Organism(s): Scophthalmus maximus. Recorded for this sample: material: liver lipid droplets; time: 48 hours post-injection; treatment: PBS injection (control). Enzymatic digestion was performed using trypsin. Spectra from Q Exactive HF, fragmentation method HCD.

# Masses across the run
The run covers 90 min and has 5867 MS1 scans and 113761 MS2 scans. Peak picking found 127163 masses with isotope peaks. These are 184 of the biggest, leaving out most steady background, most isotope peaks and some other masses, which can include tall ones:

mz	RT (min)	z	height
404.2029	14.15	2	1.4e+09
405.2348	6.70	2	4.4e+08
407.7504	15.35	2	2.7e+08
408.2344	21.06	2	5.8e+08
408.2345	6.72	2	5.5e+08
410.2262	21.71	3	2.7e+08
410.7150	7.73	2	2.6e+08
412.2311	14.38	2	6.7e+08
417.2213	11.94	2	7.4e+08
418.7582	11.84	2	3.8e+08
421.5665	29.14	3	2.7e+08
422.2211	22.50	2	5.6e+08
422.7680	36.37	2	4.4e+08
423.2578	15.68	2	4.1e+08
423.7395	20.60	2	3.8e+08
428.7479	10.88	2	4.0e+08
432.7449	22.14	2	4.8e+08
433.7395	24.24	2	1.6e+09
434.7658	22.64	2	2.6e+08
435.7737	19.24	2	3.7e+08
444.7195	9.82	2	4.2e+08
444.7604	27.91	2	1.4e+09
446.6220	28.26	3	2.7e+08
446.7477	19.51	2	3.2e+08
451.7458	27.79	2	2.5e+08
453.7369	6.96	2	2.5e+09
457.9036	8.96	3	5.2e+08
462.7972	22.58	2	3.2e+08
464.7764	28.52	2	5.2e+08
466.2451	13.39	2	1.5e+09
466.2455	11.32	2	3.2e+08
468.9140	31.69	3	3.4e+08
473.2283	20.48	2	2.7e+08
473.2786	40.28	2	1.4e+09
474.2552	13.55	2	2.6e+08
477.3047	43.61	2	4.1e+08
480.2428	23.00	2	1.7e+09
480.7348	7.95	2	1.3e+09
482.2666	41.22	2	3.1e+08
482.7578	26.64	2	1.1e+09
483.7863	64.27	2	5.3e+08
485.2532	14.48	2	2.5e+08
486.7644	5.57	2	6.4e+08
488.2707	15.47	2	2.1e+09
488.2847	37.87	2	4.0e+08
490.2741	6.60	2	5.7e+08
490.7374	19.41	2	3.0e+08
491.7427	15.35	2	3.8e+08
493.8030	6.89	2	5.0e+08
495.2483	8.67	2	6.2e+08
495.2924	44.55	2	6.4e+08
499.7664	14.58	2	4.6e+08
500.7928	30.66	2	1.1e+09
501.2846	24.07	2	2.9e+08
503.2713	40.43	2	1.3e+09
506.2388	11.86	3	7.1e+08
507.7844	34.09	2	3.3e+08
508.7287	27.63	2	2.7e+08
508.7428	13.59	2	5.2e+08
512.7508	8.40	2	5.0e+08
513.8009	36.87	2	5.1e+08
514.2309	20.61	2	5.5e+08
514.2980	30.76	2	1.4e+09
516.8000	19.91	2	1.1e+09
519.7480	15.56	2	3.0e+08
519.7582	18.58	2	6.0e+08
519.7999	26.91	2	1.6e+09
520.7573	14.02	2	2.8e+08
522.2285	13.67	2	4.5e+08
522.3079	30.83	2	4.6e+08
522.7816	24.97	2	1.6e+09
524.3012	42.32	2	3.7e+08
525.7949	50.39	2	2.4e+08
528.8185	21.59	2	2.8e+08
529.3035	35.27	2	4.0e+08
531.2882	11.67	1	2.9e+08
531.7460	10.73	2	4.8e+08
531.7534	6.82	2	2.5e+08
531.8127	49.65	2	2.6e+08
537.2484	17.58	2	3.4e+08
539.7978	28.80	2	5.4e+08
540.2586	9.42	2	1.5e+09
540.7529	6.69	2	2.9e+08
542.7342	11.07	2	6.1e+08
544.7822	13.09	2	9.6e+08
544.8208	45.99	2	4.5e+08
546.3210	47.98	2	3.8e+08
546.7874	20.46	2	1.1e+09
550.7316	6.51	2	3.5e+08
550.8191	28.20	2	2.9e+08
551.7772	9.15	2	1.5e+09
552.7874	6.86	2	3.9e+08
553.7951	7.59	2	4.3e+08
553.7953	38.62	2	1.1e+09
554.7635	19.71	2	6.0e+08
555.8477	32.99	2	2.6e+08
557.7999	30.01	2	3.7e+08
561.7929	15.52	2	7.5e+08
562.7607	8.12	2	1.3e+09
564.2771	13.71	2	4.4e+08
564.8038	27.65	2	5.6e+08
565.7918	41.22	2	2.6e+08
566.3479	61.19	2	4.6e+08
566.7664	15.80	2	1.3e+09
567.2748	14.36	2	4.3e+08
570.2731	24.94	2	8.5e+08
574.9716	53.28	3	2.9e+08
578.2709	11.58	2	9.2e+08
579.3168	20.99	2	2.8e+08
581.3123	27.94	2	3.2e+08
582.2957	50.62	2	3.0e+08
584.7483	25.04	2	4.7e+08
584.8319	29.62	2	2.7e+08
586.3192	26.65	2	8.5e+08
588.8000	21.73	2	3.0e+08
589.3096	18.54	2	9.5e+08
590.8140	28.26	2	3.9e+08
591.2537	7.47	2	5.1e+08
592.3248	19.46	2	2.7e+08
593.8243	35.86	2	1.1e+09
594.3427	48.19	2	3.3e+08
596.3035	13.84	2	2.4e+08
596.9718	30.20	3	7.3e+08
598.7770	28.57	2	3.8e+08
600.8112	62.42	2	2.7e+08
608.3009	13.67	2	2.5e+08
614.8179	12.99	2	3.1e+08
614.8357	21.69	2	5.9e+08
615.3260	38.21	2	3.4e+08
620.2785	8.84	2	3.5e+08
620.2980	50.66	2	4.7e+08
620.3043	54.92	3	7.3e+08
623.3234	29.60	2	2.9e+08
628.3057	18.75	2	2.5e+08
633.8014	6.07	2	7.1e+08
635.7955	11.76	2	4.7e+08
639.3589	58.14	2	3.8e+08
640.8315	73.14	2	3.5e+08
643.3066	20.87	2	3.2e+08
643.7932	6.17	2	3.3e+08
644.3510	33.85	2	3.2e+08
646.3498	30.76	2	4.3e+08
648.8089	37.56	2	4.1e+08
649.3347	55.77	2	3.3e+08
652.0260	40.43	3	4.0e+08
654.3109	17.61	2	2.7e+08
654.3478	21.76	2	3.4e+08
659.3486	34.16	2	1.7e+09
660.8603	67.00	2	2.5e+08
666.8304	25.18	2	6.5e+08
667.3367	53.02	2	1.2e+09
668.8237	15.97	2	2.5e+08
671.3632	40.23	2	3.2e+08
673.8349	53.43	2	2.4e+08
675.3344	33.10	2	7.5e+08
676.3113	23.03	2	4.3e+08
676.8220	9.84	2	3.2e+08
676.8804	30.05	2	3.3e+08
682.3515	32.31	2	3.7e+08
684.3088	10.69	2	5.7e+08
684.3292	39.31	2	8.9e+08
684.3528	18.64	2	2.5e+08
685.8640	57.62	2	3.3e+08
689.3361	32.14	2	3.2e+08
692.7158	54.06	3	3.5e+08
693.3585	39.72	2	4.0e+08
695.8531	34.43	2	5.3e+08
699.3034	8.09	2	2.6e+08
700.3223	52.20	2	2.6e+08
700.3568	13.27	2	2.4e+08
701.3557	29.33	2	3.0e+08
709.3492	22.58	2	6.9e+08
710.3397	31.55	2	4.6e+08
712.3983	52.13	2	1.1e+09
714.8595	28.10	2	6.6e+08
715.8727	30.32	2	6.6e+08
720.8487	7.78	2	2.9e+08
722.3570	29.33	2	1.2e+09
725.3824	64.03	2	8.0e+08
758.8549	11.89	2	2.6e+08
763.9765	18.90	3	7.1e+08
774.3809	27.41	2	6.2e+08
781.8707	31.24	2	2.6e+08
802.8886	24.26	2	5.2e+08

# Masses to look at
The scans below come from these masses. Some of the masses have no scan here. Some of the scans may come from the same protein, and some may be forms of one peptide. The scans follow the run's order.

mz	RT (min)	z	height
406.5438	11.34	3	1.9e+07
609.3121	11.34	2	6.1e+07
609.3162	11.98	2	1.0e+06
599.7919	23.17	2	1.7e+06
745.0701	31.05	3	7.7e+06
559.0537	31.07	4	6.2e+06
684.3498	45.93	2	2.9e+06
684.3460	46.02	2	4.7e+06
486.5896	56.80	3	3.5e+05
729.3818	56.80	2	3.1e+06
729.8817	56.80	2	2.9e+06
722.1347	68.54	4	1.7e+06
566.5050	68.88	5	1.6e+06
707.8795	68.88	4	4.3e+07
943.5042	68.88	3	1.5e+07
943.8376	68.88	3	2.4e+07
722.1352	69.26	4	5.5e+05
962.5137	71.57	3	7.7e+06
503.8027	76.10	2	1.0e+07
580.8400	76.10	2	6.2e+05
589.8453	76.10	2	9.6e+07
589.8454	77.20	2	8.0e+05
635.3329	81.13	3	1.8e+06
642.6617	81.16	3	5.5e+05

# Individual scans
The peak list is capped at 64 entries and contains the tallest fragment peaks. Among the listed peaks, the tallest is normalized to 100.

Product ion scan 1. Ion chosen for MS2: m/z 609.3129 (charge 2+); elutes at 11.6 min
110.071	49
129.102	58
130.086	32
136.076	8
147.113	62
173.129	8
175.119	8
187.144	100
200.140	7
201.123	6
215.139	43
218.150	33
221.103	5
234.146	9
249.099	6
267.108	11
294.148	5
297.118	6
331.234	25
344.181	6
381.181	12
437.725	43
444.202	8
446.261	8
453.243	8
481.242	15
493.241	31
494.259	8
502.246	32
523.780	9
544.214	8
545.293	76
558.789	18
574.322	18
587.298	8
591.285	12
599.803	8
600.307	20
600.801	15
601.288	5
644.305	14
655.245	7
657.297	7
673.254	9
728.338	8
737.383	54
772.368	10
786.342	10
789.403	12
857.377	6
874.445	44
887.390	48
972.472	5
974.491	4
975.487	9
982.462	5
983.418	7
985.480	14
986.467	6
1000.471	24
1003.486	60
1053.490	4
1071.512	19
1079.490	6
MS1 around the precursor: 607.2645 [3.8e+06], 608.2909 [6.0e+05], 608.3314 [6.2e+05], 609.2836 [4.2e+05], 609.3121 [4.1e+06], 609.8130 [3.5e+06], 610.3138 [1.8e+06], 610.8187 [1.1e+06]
Identified fragments:
147.113 → y1
218.150 → y2
331.234 → y3
446.261 → y4
574.322 → y5
737.383 → y6
874.445 → y7
437.725 → y7 2+
1003.486 → y8
502.246 → y8 2+
558.789 → y9 2+
215.139 → b2
344.181 → b3
481.242 → b4
644.305 → b5
772.368 → b6
887.390 → b7
444.202 → b7 2+
1000.471 → b8
1071.512 → b9
129.102 → y1-H2O
130.086 → y1-NH3
200.140 → y2-H2O
201.123 → y2-NH3
985.480 → y8-H2O
986.467 → y8-NH3
493.241 → y8-H2O 2+
982.462 → b8-H2O
187.144 → a2
453.243 → a4
600.307 → precursor-H2O 2+
600.801 → precursor-NH3 2+
249.099 → int. EH-H2O
267.108 → int. EH
544.214 → int. HYQD
110.071 → immonium H
136.076 → immonium Y
Best match: TLEHYQDLAK 99%
Protein: Hexose-6-phosphate dehydrogenase (glucose 1-dehydrogenase) (h6pd, A0A2U9BF73)

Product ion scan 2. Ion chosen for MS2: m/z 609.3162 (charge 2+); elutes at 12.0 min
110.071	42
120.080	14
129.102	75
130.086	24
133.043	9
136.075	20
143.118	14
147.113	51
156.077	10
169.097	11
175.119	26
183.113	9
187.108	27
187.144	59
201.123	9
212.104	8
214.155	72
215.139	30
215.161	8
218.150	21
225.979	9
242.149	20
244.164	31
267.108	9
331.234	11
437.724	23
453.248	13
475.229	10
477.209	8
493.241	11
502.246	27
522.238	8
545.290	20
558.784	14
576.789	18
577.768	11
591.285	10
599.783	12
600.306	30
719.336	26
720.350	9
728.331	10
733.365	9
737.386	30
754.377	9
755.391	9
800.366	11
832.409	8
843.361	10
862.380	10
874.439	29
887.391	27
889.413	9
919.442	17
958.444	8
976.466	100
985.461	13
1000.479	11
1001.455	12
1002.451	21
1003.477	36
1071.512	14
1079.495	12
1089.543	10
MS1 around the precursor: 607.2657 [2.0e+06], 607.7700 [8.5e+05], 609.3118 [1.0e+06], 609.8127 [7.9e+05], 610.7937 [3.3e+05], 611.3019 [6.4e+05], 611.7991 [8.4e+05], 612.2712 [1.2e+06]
Same precursor as scan 1 and at about the same time. Recurring here: scan 1's y2, y3, y6, y7, y7 2+, y8, y8 2+ and y9 2+.
Identified fragments:
147.113 → y1
218.150 → y2
331.234 → y3
737.386 → y6
874.439 → y7
437.724 → y7 2+
1003.477 → y8
502.246 → y8 2+
558.784 → y9 2+
215.139 → b2
887.391 → b7
1000.479 → b8
1071.512 → b9
129.102 → y1-H2O
130.086 → y1-NH3
201.123 → y2-NH3
720.350 → y6-NH3
493.241 → y8-H2O 2+
187.144 → a2
600.306 → precursor-H2O 2+
267.108 → int. EH
110.071 → immonium H
136.075 → immonium Y
Best match: TLEHYQDLAK 90%
Protein: Hexose-6-phosphate dehydrogenase (glucose 1-dehydrogenase) (h6pd, A0A2U9BF73)

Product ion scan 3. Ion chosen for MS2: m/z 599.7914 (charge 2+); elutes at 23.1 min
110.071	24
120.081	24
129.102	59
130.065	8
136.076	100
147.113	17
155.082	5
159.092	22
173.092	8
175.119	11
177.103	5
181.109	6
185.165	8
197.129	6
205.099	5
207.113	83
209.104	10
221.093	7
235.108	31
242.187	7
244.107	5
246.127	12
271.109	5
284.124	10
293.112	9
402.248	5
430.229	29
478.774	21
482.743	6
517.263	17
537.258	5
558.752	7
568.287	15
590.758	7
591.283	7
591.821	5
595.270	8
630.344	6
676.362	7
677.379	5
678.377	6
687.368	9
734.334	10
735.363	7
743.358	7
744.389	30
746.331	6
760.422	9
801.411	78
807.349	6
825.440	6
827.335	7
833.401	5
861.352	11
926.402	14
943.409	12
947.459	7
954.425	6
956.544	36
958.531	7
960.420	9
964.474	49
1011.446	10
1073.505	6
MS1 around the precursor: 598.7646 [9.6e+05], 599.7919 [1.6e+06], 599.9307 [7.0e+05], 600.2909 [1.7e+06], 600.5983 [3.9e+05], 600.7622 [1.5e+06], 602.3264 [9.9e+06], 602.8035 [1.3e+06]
Identified fragments:
147.113 → y1
430.229 → y4
517.263 → y5
630.344 → y6
687.368 → y7
744.389 → y8
801.411 → y9
964.474 → y10
482.743 → y10 2+
235.108 → b2
129.102 → y1-H2O
207.113 → a2
591.283 → precursor-NH3 2+
221.093 → int. YG
284.124 → int. PAD
120.081 → immonium F
136.076 → immonium Y
Best match: SFYGGGLSPADK 99%
Protein: Hexose-6-phosphate dehydrogenase (glucose 1-dehydrogenase) (h6pd, A0A2U9BF73)

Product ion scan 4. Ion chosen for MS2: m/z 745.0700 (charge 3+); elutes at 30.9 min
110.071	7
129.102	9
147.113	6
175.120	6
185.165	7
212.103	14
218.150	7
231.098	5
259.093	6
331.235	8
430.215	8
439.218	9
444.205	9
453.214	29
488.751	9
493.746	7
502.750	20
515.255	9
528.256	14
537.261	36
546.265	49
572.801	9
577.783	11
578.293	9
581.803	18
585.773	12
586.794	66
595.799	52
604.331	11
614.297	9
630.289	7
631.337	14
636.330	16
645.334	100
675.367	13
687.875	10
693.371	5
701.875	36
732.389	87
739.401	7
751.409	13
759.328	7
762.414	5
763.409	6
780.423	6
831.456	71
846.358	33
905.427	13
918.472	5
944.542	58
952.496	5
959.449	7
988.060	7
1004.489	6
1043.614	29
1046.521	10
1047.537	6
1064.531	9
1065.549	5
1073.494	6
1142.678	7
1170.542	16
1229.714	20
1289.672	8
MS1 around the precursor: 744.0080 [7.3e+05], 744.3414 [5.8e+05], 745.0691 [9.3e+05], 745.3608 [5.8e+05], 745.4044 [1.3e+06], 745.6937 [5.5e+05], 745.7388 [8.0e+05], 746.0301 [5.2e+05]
Identified fragments:
147.113 → y1
218.150 → y2
331.235 → y3
604.331 → y6
675.367 → y7
732.389 → y8
831.456 → y9
944.542 → y10
1043.614 → y11
1142.678 → y12
1229.714 → y13
988.060 → y20 2+
259.093 → b2
905.427 → b8
453.214 → b8 2+
1004.489 → b9
502.750 → b9 2+
546.265 → b10 2+
595.799 → b11 2+
1289.672 → b12
645.334 → b12 2+
701.875 → b13 2+
751.409 → b14 2+
129.102 → y1-H2O
444.205 → b8-H2O 2+
493.746 → b9-H2O 2+
537.261 → b10-H2O 2+
586.794 → b11-H2O 2+
636.330 → b12-H2O 2+
231.098 → a2
739.401 → precursor-NH3 3+
110.071 → immonium H
Best match: EEAQRPGHVSVVIVGATGDLAK 99%
Protein: Hexose-6-phosphate dehydrogenase (glucose 1-dehydrogenase) (h6pd, A0A2U9BF73)
Likely interfering peptide: EQIIHDLSQPNISEDNPER [z=3] - y1 175.120, y4 515.255, y6 759.328, y7 846.358, y8 959.449, b9 1064.531, y9 1073.494, y10 1170.542

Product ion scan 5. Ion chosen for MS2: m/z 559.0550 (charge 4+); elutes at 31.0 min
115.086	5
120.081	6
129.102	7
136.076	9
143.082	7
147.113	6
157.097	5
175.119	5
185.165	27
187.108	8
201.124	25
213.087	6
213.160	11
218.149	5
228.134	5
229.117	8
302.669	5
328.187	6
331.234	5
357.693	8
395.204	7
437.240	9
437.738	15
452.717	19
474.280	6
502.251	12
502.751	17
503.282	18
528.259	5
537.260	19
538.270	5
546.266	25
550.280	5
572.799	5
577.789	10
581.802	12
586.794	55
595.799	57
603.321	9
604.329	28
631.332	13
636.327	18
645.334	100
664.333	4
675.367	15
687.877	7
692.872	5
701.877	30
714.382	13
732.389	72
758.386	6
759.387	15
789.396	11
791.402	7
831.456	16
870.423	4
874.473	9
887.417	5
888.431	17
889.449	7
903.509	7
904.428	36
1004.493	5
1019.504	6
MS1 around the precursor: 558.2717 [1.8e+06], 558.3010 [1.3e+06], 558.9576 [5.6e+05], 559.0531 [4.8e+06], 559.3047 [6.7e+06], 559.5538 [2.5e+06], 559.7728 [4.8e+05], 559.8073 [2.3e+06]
The same neutral mass as scan 4, at another charge and at about the same time. Shared peaks include that scan's b13 2+, y1, y2, y3, y6, y7, y8 and y9.
Identified fragments:
147.113 → y1
218.149 → y2
331.234 → y3
503.282 → y5
604.329 → y6
302.669 → y6 2+
675.367 → y7
732.389 → y8
831.456 → y9
1004.493 → b9
502.751 → b9 2+
546.266 → b10 2+
595.799 → b11 2+
645.334 → b12 2+
701.877 → b13 2+
129.102 → y1-H2O
201.124 → y2-NH3
714.382 → y8-H2O
357.693 → y8-H2O 2+
887.417 → b8-H2O
537.260 → b10-H2O 2+
586.794 → b11-H2O 2+
636.327 → b12-H2O 2+
692.872 → b13-H2O 2+
157.097 → int. VG
185.165 → int. VI-CO
187.108 → int. VS
213.160 → int. VI
228.134 → int. VGA
229.117 → int. DL
Best match: EEAQRPGHVSVVIVGATGDLAK 99%
Protein: Hexose-6-phosphate dehydrogenase (glucose 1-dehydrogenase) (h6pd, A0A2U9BF73)

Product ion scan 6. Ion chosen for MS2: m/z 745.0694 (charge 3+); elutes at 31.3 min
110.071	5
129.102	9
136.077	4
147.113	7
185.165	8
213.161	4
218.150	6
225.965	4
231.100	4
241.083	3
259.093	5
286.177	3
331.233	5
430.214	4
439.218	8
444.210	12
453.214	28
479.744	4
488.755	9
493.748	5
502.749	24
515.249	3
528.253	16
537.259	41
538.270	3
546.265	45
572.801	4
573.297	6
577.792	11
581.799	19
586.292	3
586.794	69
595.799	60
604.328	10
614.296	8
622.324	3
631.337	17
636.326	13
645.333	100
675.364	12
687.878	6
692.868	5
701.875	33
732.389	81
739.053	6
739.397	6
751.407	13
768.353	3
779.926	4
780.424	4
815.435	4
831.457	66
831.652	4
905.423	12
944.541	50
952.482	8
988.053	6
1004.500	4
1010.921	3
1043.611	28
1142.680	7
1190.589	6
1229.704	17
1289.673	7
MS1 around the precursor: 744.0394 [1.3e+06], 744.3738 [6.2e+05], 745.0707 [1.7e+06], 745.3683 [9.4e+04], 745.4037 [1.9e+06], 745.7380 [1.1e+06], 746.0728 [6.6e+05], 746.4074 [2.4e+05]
The same precursor as scan 4 and at about the same time. Shared peaks include scan 4's y7, y8, y9, y10, y11, y12, y13 and y20 2+.
Identified fragments:
147.113 → y1
218.150 → y2
331.233 → y3
604.328 → y6
675.364 → y7
732.389 → y8
831.457 → y9
944.541 → y10
1043.611 → y11
1142.680 → y12
1229.704 → y13
988.053 → y20 2+
259.093 → b2
614.296 → b5
768.353 → b7
905.423 → b8
453.214 → b8 2+
1004.500 → b9
502.749 → b9 2+
546.265 → b10 2+
1190.589 → b11
595.799 → b11 2+
1289.673 → b12
645.333 → b12 2+
701.875 → b13 2+
751.407 → b14 2+
779.926 → b15 2+
815.435 → b16 2+
129.102 → y1-H2O
241.083 → b2-H2O
444.210 → b8-H2O 2+
493.748 → b9-H2O 2+
537.259 → b10-H2O 2+
586.794 → b11-H2O 2+
636.326 → b12-H2O 2+
692.868 → b13-H2O 2+
231.100 → a2
586.292 → a5
739.397 → precursor-NH3 3+
185.165 → int. VI-CO
213.161 → int. VI
286.177 → int. VSV
110.071 → immonium H
780.424 → b15 2+ M+1
Best match: EEAQRPGHVSVVIVGATGDLAK 99%
Protein: Hexose-6-phosphate dehydrogenase (glucose 1-dehydrogenase) (h6pd, A0A2U9BF73)

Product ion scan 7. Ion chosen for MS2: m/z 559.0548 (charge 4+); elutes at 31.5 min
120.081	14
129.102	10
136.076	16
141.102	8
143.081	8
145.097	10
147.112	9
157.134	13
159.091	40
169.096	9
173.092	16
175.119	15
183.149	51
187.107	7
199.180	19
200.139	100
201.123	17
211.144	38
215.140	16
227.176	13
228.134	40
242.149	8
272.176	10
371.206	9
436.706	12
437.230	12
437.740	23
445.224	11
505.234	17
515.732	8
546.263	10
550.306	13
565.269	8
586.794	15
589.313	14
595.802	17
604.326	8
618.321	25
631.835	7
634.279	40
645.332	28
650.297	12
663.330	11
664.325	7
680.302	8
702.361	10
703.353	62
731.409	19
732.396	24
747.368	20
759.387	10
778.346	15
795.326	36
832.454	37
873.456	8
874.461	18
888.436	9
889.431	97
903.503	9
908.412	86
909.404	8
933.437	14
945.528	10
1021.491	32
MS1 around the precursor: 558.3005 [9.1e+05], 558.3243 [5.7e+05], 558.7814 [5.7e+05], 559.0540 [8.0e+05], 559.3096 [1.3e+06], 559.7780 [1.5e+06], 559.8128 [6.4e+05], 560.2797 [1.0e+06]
The same precursor as scan 5 and at about the same time. Recurring here: that scan's b10 2+, b11 2+, b12 2+, y1, y6 and y8.
Identified fragments:
147.112 → y1
604.326 → y6
732.396 → y8
546.263 → b10 2+
595.802 → b11 2+
645.332 → b12 2+
129.102 → y1-H2O
200.139 → y2-H2O
201.123 → y2-NH3
586.794 → b11-H2O 2+
Best match: EEAQRPGHVSVVIVGATGDLAK 90%
Protein: Hexose-6-phosphate dehydrogenase (glucose 1-dehydrogenase) (h6pd, A0A2U9BF73)

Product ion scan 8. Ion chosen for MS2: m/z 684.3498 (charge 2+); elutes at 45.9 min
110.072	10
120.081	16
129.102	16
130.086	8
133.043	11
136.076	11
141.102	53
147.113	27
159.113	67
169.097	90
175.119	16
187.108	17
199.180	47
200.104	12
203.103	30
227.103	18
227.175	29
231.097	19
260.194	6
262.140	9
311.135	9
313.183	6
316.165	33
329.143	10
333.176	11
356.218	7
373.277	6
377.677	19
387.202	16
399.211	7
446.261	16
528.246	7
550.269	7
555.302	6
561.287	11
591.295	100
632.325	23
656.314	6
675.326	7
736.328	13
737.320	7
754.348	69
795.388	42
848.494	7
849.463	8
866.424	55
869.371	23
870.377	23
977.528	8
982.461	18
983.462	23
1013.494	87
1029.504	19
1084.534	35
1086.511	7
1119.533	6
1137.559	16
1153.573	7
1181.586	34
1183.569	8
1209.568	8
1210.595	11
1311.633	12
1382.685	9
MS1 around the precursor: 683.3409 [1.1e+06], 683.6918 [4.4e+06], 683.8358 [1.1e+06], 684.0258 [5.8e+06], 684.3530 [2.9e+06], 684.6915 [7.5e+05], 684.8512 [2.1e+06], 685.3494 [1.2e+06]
Identified fragments:
147.113 → y1
262.140 → y2
333.176 → y3
446.261 → y4
561.287 → y5
632.325 → y6
795.388 → y7
866.424 → y8
1013.494 → y9
1084.534 → y10
1181.586 → y11
591.295 → y11 2+
187.108 → b2
129.102 → y1-H2O
130.086 → y1-NH3
169.097 → b2-H2O
159.113 → a2
316.165 → int. PAF
387.202 → int. PAFA
550.269 → int. PAFAY
120.081 → immonium F
136.076 → immonium Y
Best match: SVPAFAYADIADK 99%
Protein: Hexose-6-phosphate dehydrogenase (glucose 1-dehydrogenase) (h6pd, A0A2U9BF73)

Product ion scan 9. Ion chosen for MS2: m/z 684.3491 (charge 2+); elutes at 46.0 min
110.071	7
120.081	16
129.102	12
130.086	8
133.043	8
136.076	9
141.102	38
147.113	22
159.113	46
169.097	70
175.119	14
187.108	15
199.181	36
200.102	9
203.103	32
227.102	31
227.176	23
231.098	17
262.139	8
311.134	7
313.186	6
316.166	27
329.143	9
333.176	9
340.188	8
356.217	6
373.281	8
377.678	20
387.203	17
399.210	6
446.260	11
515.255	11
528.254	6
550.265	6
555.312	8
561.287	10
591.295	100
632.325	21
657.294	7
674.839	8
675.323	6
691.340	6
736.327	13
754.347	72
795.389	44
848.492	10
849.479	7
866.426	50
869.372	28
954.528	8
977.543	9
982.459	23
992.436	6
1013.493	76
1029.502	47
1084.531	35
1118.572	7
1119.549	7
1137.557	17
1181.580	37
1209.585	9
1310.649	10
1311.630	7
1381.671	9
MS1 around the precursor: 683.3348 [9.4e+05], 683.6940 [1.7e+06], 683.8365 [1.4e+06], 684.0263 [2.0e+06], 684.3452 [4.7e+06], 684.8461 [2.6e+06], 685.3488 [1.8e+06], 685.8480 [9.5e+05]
Same precursor as scan 8 and at about the same time. Recurring here: that scan's y5, y6, y7, y8, y9, y10, y11 and y11 2+.
Identified fragments:
147.113 → y1
262.139 → y2
333.176 → y3
446.260 → y4
561.287 → y5
632.325 → y6
795.389 → y7
866.426 → y8
1013.493 → y9
1084.531 → y10
1181.580 → y11
591.295 → y11 2+
187.108 → b2
129.102 → y1-H2O
130.086 → y1-NH3
169.097 → b2-H2O
159.113 → a2
316.166 → int. PAF
387.203 → int. PAFA
550.265 → int. PAFAY
120.081 → immonium F
136.076 → immonium Y
Best match: SVPAFAYADIADK 99%
Protein: Hexose-6-phosphate dehydrogenase (glucose 1-dehydrogenase) (h6pd, A0A2U9BF73)

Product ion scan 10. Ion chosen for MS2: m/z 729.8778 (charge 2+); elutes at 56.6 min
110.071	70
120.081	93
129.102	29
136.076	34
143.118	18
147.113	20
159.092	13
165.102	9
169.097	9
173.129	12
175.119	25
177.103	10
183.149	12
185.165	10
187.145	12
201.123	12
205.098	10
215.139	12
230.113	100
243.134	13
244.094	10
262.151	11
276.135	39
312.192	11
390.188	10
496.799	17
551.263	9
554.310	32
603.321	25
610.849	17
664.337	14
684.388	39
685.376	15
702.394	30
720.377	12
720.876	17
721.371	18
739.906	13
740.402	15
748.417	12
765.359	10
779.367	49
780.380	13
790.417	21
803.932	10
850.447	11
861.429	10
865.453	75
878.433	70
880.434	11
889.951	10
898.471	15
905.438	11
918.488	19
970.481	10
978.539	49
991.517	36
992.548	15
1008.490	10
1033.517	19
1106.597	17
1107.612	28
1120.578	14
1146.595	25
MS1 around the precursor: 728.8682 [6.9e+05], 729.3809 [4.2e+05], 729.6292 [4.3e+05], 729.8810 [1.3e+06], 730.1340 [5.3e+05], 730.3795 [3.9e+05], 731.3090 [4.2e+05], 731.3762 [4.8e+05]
Identified fragments:
175.119 → y1
262.151 → y2
603.321 → y5
702.394 → y6
865.453 → y7
978.539 → y8
1106.597 → y9
205.098 → b2
177.103 → a2
720.377 → precursor-H2O 2+
720.876 → precursor-NH3 2+
120.081 → immonium F
136.076 → immonium Y
Best match: GFFQLYVNQVSR isolated at M+1 90%
Protein: Hexose-6-phosphate dehydrogenase (glucose 1-dehydrogenase) (h6pd, A0A2U9BF73)

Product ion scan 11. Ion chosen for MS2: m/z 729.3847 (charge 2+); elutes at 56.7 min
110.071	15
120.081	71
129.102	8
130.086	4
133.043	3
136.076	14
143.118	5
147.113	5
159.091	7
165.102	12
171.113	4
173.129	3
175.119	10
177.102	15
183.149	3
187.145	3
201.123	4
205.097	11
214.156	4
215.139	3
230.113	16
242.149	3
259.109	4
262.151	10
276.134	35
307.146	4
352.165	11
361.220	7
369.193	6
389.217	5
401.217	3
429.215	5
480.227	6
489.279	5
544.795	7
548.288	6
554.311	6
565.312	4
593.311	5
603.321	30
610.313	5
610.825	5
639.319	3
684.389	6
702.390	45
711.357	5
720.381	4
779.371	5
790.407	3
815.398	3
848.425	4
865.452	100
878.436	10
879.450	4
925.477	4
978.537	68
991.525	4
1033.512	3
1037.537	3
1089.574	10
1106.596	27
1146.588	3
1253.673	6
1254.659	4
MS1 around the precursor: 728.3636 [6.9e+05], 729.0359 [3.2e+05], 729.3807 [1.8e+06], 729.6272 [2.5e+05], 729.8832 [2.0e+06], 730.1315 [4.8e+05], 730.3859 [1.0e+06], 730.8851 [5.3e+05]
Identified fragments:
175.119 → y1
262.151 → y2
361.220 → y3
489.279 → y4
603.321 → y5
702.390 → y6
865.452 → y7
978.537 → y8
1106.596 → y9
1253.673 → y10
205.097 → b2
352.165 → b3
480.227 → b4
593.311 → b5
848.425 → y7-NH3
1089.574 → y9-NH3
544.795 → y9-H2O 2+
177.102 → a2
565.312 → a5
720.381 → precursor-H2O 2+
214.156 → int. QL-CO
242.149 → int. QL
276.134 → int. FQ
389.217 → int. FQL
120.081 → immonium F
136.076 → immonium Y
Best match: GFFQLYVNQVSR 90%
Protein: Hexose-6-phosphate dehydrogenase (glucose 1-dehydrogenase) (h6pd, A0A2U9BF73)

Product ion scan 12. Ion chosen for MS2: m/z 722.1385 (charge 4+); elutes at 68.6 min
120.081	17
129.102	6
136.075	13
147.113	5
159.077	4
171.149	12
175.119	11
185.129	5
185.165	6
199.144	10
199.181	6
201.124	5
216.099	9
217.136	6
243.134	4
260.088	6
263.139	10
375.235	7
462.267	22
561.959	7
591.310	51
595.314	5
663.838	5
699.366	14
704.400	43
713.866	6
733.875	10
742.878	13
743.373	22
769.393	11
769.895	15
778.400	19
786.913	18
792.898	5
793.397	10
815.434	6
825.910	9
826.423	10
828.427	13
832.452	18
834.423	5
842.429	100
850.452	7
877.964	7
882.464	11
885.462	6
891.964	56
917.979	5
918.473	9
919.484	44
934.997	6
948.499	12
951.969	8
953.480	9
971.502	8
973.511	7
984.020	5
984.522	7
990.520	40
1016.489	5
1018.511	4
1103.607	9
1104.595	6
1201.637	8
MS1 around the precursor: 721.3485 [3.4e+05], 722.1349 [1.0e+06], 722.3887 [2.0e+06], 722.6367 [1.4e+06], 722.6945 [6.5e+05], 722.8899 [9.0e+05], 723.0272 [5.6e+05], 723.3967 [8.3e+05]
Identified fragments:
175.119 → y1
375.235 → y3
462.267 → y4
591.310 → y5
704.400 → y6
832.452 → y7
919.484 → y8
990.520 → y9
1103.607 → y10
199.144 → b2
663.838 → b11 2+
699.366 → b12 2+
742.878 → b13 2+
778.400 → b14 2+
842.429 → b15 2+
561.959 → b15 3+
891.964 → b16 2+
948.499 → b17 2+
984.020 → b18 2+
815.434 → y7-NH3
733.875 → b13-H2O 2+
769.393 → b14-H2O 2+
171.149 → a2
159.077 → int. AS
185.129 → int. LA
201.124 → int. SL
216.099 → int. SQ
243.134 → int. LE
120.081 → immonium F
769.895 → b14-H2O 2+ M+1
984.522 → b18 2+ M+1
Best match: VVLEKPFGH(cam)DFASAQVLASQLESSLR 45%; or VVLEK(cam)PFGHDFASAQVLASQLESSLR 10%; or VVLE(cam)KPFGHDFASAQVLASQLESSLR 5%; or VVLEKPFGHD(cam)FASAQVLASQLESSLR 5%
Protein: Hexose-6-phosphate dehydrogenase (glucose 1-dehydrogenase) (h6pd, A0A2U9BF73), if the peptide is right

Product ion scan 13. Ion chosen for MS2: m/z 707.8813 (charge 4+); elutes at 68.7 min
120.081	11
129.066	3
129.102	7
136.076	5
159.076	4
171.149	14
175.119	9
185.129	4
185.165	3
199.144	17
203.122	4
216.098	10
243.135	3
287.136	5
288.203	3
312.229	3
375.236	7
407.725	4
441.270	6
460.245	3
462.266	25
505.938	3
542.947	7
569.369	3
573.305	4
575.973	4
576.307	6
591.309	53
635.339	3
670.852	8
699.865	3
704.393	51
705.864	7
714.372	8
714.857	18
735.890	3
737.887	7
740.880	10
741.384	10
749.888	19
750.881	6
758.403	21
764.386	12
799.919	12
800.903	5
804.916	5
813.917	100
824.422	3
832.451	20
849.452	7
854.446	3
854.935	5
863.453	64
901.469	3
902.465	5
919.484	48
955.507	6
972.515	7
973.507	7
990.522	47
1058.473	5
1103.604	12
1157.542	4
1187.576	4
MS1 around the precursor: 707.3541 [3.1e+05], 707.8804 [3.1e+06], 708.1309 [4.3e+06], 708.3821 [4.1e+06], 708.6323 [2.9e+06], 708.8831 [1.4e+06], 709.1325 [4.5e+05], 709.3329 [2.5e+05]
Identified fragments:
175.119 → y1
288.203 → y2
375.236 → y3
462.266 → y4
591.309 → y5
704.393 → y6
832.451 → y7
919.484 → y8
460.245 → y8 2+
990.522 → y9
1103.604 → y10
199.144 → b2
312.229 → b3
441.270 → b4
569.369 → b5
635.339 → b11 2+
670.852 → b12 2+
714.372 → b13 2+
749.888 → b14 2+
813.917 → b15 2+
542.947 → b15 3+
863.453 → b16 2+
575.973 → b16 3+
955.507 → b18 2+
573.305 → y5-H2O
407.725 → y7-H2O 2+
901.469 → y8-H2O
902.465 → y8-NH3
972.515 → y9-H2O
740.880 → b14-H2O 2+
804.916 → b15-H2O 2+
854.446 → b16-H2O 2+
854.935 → b16-NH3 2+
171.149 → a2
159.076 → int. AS
185.129 → int. LA
216.098 → int. SQ
243.135 → int. LE
287.136 → int. SAQ
120.081 → immonium F
576.307 → b16 3+ M+1
741.384 → b14-H2O 2+ M+1
Best match: VVLEKPFGHDFASAQVLASQLESSLR 99%
Protein: Hexose-6-phosphate dehydrogenase (glucose 1-dehydrogenase) (h6pd, A0A2U9BF73)

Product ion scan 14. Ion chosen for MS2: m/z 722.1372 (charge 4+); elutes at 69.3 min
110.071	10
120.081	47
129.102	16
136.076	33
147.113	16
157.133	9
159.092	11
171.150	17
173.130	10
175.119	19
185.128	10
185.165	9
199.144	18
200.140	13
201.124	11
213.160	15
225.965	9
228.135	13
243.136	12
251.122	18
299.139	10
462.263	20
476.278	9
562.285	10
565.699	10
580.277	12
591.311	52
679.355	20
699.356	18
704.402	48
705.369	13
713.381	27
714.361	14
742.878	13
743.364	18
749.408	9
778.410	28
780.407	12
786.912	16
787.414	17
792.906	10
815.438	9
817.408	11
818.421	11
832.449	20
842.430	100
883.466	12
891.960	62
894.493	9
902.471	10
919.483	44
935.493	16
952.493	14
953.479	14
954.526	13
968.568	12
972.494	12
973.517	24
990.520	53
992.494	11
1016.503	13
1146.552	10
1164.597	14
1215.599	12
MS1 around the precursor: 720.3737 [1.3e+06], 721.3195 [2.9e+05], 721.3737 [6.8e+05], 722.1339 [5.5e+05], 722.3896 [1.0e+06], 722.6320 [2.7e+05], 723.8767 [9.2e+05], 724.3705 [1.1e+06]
Identified fragments: -
Best match: no peptide assigned

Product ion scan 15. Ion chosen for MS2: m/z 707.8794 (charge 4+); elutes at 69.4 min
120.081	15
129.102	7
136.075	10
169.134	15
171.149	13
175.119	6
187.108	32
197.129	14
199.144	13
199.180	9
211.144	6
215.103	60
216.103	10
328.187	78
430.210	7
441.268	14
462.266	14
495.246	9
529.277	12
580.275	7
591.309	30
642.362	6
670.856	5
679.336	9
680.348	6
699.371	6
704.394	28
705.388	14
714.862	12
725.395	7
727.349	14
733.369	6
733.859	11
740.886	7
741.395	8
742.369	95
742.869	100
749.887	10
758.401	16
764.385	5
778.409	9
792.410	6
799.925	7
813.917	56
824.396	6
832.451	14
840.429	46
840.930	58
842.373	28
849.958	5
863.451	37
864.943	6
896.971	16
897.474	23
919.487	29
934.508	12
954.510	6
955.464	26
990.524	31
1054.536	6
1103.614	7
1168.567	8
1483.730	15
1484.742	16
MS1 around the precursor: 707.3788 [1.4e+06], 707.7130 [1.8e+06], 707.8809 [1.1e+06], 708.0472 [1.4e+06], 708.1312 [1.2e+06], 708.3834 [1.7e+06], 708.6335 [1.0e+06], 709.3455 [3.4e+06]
Same precursor as scan 13. Recurring here: scan 13's y1, y4, y5, y6, y7, y8, y9 and y10.
Identified fragments:
175.119 → y1
462.266 → y4
591.309 → y5
704.394 → y6
832.451 → y7
919.487 → y8
990.524 → y9
1103.614 → y10
199.144 → b2
441.268 → b4
670.856 → b12 2+
749.887 → b14 2+
813.917 → b15 2+
863.451 → b16 2+
740.886 → b14-H2O 2+
1054.536 → b20-NH3 2+
171.149 → a2
120.081 → immonium F
Best match: VVLEKPFGHDFASAQVLASQLESSLR 99%
Protein: Hexose-6-phosphate dehydrogenase (glucose 1-dehydrogenase) (h6pd, A0A2U9BF73)

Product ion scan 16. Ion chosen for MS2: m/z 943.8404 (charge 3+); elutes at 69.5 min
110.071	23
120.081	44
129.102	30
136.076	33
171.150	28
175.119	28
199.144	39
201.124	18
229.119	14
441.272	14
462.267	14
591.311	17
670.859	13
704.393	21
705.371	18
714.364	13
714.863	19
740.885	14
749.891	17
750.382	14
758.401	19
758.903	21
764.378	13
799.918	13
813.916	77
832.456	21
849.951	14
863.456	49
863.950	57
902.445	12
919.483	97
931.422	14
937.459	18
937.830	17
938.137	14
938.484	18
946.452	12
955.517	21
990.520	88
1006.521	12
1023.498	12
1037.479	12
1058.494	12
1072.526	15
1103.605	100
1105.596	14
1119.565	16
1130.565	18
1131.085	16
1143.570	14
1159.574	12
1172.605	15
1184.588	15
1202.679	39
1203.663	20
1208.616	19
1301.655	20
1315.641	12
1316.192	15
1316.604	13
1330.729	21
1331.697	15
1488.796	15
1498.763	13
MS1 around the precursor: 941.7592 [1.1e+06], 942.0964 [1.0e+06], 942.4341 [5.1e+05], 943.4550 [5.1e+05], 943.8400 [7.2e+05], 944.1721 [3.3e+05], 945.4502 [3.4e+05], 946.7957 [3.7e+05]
Identified fragments:
175.119 → y1
462.267 → y4
591.311 → y5
704.393 → y6
832.456 → y7
919.483 → y8
990.520 → y9
1103.605 → y10
1202.679 → y11
1330.729 → y12
1488.796 → y14
1130.565 → y21 2+
199.144 → b2
441.272 → b4
670.859 → b12 2+
714.364 → b13 2+
1498.763 → b14
749.891 → b14 2+
813.916 → b15 2+
863.456 → b16 2+
955.517 → b18 2+
902.445 → y8-NH3
705.371 → b13-H2O 2+
740.885 → b14-H2O 2+
171.150 → a2
937.830 → precursor-NH3 3+
201.124 → int. SL
110.071 → immonium H
120.081 → immonium F
714.863 → b13 2+ M+1
863.950 → b16 2+ M+1
Best match: VVLEKPFGHDFASAQVLASQLESSLR isolated at M+1 99%
Protein: Hexose-6-phosphate dehydrogenase (glucose 1-dehydrogenase) (h6pd, A0A2U9BF73)

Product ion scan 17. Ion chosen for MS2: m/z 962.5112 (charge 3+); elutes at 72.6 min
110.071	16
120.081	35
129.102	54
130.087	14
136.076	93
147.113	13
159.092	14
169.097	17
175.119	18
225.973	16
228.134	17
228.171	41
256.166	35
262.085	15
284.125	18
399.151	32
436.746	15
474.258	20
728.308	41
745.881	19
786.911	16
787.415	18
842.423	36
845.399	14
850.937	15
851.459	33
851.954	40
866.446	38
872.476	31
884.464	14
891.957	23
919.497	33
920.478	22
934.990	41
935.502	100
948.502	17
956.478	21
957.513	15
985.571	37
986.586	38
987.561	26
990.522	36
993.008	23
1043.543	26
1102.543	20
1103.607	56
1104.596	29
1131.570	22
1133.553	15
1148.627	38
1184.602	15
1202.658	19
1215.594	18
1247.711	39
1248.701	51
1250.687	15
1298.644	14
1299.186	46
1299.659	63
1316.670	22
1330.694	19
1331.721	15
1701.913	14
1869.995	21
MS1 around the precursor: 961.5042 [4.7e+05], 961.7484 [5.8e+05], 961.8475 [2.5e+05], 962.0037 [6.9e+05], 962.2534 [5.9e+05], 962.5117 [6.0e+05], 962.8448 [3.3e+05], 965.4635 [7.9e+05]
Identified fragments:
175.119 → y1
919.497 → y8
990.522 → y9
1103.607 → y10
1202.658 → y11
256.166 → b2
842.423 → b15 2+
891.957 → b16 2+
948.502 → b17 2+
1299.659 → b24 2+
129.102 → a1
228.171 → a2
110.071 → immonium H
120.081 → immonium F
Best match: (cam)-VVLEKPFGHDFASAQVLASQLESSLR 30%
Protein: Hexose-6-phosphate dehydrogenase (glucose 1-dehydrogenase) (h6pd, A0A2U9BF73), if the peptide is right

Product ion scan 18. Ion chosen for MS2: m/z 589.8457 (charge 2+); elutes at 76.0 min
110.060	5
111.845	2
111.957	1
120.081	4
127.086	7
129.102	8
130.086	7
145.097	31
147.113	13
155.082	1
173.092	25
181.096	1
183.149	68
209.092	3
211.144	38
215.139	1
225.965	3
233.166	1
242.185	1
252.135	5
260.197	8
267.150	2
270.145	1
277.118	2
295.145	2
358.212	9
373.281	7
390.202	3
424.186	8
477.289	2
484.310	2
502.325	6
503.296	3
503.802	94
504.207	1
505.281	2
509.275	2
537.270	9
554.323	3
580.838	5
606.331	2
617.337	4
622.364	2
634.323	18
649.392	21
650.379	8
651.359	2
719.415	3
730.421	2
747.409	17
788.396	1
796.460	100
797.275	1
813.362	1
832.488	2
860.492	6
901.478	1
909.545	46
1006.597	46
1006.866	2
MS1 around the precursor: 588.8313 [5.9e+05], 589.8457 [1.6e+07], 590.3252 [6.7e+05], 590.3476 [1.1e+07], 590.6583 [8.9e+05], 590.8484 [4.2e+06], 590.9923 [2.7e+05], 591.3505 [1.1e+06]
Identified fragments:
147.113 → y1
260.197 → y2
373.281 → y3
502.325 → y4
649.392 → y5
796.460 → y6
909.545 → y7
1006.597 → y8
503.802 → y8 2+
554.323 → y9 2+
173.092 → b2
270.145 → b3
129.102 → y1-H2O
130.086 → y1-NH3
242.185 → y2-H2O
484.310 → y4-H2O
155.082 → b2-H2O
252.135 → b3-H2O
788.396 → b7-H2O
901.478 → b8-H2O
145.097 → a2
580.838 → precursor-H2O 2+
183.149 → int. PL-CO
211.144 → int. PL
267.150 → int. FF-CO
277.118 → int. FE
295.145 → int. FF
358.212 → int. PLF
390.202 → int. FEI
424.186 → int. FFE
505.281 → int. PLFF
537.270 → int. LFFE
634.323 → int. PLFFE
747.409 → int. PLFFEI
120.081 → immonium F
Best match: ATPLFFEILK 99%
Protein: Hexose-6-phosphate dehydrogenase (glucose 1-dehydrogenase) (h6pd, A0A2U9BF73)

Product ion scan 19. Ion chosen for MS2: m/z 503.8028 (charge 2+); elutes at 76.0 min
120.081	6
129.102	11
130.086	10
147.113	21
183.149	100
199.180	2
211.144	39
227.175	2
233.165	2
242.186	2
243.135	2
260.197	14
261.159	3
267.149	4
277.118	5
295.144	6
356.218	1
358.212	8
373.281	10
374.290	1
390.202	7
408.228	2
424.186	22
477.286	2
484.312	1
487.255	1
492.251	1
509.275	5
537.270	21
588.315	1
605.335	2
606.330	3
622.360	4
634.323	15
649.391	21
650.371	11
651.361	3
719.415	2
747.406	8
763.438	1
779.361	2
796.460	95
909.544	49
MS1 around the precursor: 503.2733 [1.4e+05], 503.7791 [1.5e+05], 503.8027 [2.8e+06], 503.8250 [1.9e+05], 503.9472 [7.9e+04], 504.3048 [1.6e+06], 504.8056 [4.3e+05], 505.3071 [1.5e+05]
Against scan 18, the neutral mass is about 172.09 Da lighter. The two peak together, so the shorter may have broken off the longer in the ion source. Recurring here: scan 18's y1, y2, y3, y5, y6 and y7.
Identified fragments:
147.113 → y1
260.197 → y2
373.281 → y3
649.391 → y5
796.460 → y6
909.544 → y7
211.144 → b2
358.212 → b3
634.323 → b5
747.406 → b6
129.102 → y1-H2O
130.086 → y1-NH3
242.186 → y2-H2O
484.312 → y4-H2O
183.149 → a2
606.330 → a5
719.415 → a6
199.180 → int. IL-CO
227.175 → int. IL
233.165 → int. LF-CO
243.135 → int. EI
261.159 → int. LF
267.149 → int. FF-CO
277.118 → int. FE
295.144 → int. FF
356.218 → int. EIL
390.202 → int. FEI
408.228 → int. LFF
424.186 → int. FFE
537.270 → int. LFFE
120.081 → immonium F
Best match: PLFFEILK 99%
Protein: Hexose-6-phosphate dehydrogenase (glucose 1-dehydrogenase) (h6pd, A0A2U9BF73)

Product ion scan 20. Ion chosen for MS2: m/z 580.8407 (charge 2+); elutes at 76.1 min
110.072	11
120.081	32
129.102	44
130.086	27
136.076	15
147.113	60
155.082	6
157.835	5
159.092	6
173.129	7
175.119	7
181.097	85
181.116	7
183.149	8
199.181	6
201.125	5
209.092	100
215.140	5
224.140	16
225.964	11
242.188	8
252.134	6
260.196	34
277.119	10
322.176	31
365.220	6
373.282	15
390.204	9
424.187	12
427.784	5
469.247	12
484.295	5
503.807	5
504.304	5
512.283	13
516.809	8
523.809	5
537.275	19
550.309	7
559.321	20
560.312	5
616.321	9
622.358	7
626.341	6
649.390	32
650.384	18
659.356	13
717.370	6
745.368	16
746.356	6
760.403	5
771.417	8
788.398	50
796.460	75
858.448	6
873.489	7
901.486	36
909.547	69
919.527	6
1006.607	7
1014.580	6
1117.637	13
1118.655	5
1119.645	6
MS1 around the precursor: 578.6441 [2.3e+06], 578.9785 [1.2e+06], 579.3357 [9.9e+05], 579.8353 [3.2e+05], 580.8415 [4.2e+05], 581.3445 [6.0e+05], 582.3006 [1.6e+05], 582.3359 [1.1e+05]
Against scan 18, the neutral mass is about 18.01 Da lighter. Shared peaks include scan 18's y1, y2, y3, y5, y6, y7, y8 and y8 2+. Moved by the same mass: that scan's b2 to 155.082, b3 to 252.134.
Identified fragments:
147.113 → y1
260.196 → y2
373.282 → y3
649.390 → y5
796.460 → y6
909.547 → y7
1006.607 → y8
503.807 → y8 2+
155.082 → b2
252.134 → b3
365.220 → b4
512.283 → b5
659.356 → b6
788.398 → b7
901.486 → b8
1014.580 → b9
129.102 → y1-H2O
130.086 → y1-NH3
242.188 → y2-H2O
224.140 → a3
484.295 → a5
760.403 → a7
873.489 → a8
181.097 → int. T(-h2o)P
277.119 → int. FE
390.204 → int. FEI
424.187 → int. FFE
537.275 → int. LFFE
120.081 → immonium F
Best match: AT(-h2o)PLFFEILK 90%
Protein: Hexose-6-phosphate dehydrogenase (glucose 1-dehydrogenase) (h6pd, A0A2U9BF73)

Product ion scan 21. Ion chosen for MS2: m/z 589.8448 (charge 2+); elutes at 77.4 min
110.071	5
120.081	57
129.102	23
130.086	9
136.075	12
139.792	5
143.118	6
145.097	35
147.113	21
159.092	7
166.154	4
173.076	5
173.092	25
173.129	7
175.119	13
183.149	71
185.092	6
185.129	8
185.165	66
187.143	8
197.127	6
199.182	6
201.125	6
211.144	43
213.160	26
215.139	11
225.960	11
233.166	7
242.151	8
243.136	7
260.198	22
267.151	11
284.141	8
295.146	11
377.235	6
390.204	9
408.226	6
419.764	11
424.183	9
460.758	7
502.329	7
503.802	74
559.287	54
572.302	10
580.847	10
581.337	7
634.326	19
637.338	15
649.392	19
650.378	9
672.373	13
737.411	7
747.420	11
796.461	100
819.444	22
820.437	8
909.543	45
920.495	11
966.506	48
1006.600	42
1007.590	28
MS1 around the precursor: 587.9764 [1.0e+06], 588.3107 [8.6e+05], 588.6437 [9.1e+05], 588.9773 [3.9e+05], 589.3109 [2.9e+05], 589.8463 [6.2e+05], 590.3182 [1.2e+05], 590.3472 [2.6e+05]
The same precursor as scan 18. Shared peaks include that scan's y1, y2, y4, y5, y6, y7, y8 and y8 2+.
Identified fragments:
147.113 → y1
260.198 → y2
502.329 → y4
649.392 → y5
796.461 → y6
909.543 → y7
1006.600 → y8
503.802 → y8 2+
173.092 → b2
129.102 → y1-H2O
130.086 → y1-NH3
145.097 → a2
242.151 → a3
581.337 → precursor-NH3 2+
183.149 → int. PL-CO
211.144 → int. PL
215.139 → int. EI-CO
243.136 → int. EI
267.151 → int. FF-CO
295.146 → int. FF
390.204 → int. FEI
408.226 → int. LFF
634.326 → int. PLFFE
120.081 → immonium F
Best match: ATPLFFEILK 99%
Protein: Hexose-6-phosphate dehydrogenase (glucose 1-dehydrogenase) (h6pd, A0A2U9BF73)
Likely interfering peptide: VIFFLPWEK [z=2] - b2 213.160, y4 559.287, y5 672.373, y6 819.444, y7 966.506

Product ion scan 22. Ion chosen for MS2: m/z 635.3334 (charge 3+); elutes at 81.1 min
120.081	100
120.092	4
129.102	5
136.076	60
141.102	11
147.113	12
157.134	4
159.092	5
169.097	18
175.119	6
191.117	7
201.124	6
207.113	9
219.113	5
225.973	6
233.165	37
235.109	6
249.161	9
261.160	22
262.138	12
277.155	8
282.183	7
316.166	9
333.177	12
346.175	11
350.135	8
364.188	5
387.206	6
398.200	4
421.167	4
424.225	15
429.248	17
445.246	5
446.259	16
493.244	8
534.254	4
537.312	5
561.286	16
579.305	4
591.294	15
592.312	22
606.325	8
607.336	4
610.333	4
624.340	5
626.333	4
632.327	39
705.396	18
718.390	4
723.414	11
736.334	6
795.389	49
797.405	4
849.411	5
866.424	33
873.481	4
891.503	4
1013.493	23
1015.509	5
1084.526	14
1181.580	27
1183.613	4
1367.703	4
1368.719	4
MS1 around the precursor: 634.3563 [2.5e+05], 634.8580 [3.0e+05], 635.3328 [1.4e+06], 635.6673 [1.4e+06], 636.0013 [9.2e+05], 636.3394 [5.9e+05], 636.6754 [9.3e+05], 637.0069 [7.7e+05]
Against scan 8, this peptide measures about 536.29 Da heavier. Shared peaks include that scan's y5, y6, y7, y8, y9, y10, y11 and y11 2+. Moved by the same mass: scan 8's b2 to 723.414 (b6 here).
Identified fragments:
147.113 → y1
262.138 → y2
333.177 → y3
446.259 → y4
561.286 → y5
632.327 → y6
795.389 → y7
398.200 → y7 2+
866.424 → y8
1013.493 → y9
1084.526 → y10
1181.580 → y11
591.294 → y11 2+
1367.703 → y13
261.160 → b2
424.225 → b3
537.312 → b4
624.340 → b5
723.414 → b6
891.503 → b8
129.102 → y1-H2O
849.411 → y8-NH3
534.254 → y10-NH3 2+
606.325 → b5-H2O
705.396 → b6-H2O
873.481 → b8-H2O
233.165 → a2
141.102 → int. PA-CO
169.097 → int. PA
191.117 → int. AF-CO
201.124 → int. LS
207.113 → int. AY-CO
219.113 → int. AF
235.109 → int. AY
249.161 → int. YL-CO
277.155 → int. YL
316.166 → int. PAF
346.175 → int. YLS-H2O
350.135 → int. YAD
364.188 → int. YLS
387.206 → int. PAFA
120.081 → immonium F
136.076 → immonium Y
Best match: LFYLSVPAFAYADIADK 99%
Protein: Hexose-6-phosphate dehydrogenase (glucose 1-dehydrogenase) (h6pd, A0A2U9BF73)

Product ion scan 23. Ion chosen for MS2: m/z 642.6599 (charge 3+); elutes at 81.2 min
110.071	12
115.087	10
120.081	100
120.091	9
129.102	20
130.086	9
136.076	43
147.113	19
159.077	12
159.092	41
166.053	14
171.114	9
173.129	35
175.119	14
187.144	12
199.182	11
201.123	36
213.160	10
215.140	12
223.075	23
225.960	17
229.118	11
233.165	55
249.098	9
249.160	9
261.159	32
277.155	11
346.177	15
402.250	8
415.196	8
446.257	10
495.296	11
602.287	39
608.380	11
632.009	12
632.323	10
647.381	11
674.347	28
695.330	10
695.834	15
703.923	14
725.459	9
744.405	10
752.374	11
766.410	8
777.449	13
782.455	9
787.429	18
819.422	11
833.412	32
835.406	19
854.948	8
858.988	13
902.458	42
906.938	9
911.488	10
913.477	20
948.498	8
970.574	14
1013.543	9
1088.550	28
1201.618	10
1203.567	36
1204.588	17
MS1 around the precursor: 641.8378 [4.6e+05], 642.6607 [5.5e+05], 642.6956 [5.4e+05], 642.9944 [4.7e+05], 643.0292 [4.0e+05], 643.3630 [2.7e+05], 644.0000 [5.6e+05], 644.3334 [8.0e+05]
Identified fragments: -
Best match: not identified

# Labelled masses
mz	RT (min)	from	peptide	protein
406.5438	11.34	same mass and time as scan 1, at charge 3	TLEHYQDLAK	h6pd
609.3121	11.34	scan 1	TLEHYQDLAK	h6pd
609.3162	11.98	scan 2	TLEHYQDLAK	h6pd
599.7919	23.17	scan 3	SFYGGGLSPADK	h6pd
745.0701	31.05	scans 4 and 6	EEAQRPGHVSVVIVGATGDLAK	h6pd
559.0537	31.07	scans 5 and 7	EEAQRPGHVSVVIVGATGDLAK	h6pd
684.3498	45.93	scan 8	SVPAFAYADIADK	h6pd
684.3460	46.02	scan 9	SVPAFAYADIADK	h6pd
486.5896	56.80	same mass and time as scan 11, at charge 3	GFFQLYVNQVSR	h6pd
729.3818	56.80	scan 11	GFFQLYVNQVSR	h6pd
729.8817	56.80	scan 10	GFFQLYVNQVSR isolated at M+1	h6pd
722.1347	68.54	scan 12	VVLEKPFGH(cam)DFASAQVLASQLESSLR (only a guess)	h6pd, if the peptide is right
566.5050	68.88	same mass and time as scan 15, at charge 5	VVLEKPFGHDFASAQVLASQLESSLR	h6pd
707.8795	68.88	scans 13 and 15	VVLEKPFGHDFASAQVLASQLESSLR	h6pd
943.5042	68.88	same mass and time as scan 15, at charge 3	VVLEKPFGHDFASAQVLASQLESSLR	h6pd
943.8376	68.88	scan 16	VVLEKPFGHDFASAQVLASQLESSLR isolated at M+1	h6pd
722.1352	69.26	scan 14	unassigned	-
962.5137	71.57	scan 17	(cam)-VVLEKPFGHDFASAQVLASQLESSLR (only a guess)	h6pd, if the peptide is right
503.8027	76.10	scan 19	PLFFEILK	h6pd
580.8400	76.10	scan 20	AT(-h2o)PLFFEILK	h6pd
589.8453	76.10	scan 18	ATPLFFEILK	h6pd
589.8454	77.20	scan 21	ATPLFFEILK	h6pd
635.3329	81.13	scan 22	LFYLSVPAFAYADIADK	h6pd
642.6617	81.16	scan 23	unassigned	-

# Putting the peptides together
- Scans 1, 2, 3, 4, 5, 6, 7, 8, 9, 10, 11, 13, 15, 16, 18, 19, 20, 21 and 22: 9 peptides of Hexose-6-phosphate dehydrogenase (glucose 1-dehydrogenase) (h6pd, A0A2U9BF73). These scans cover residues 23-44, 50-61, 66-87, 118-127, 144-160 and 175-200 of its 791 residues. Scans 12 and 17 may belong here too.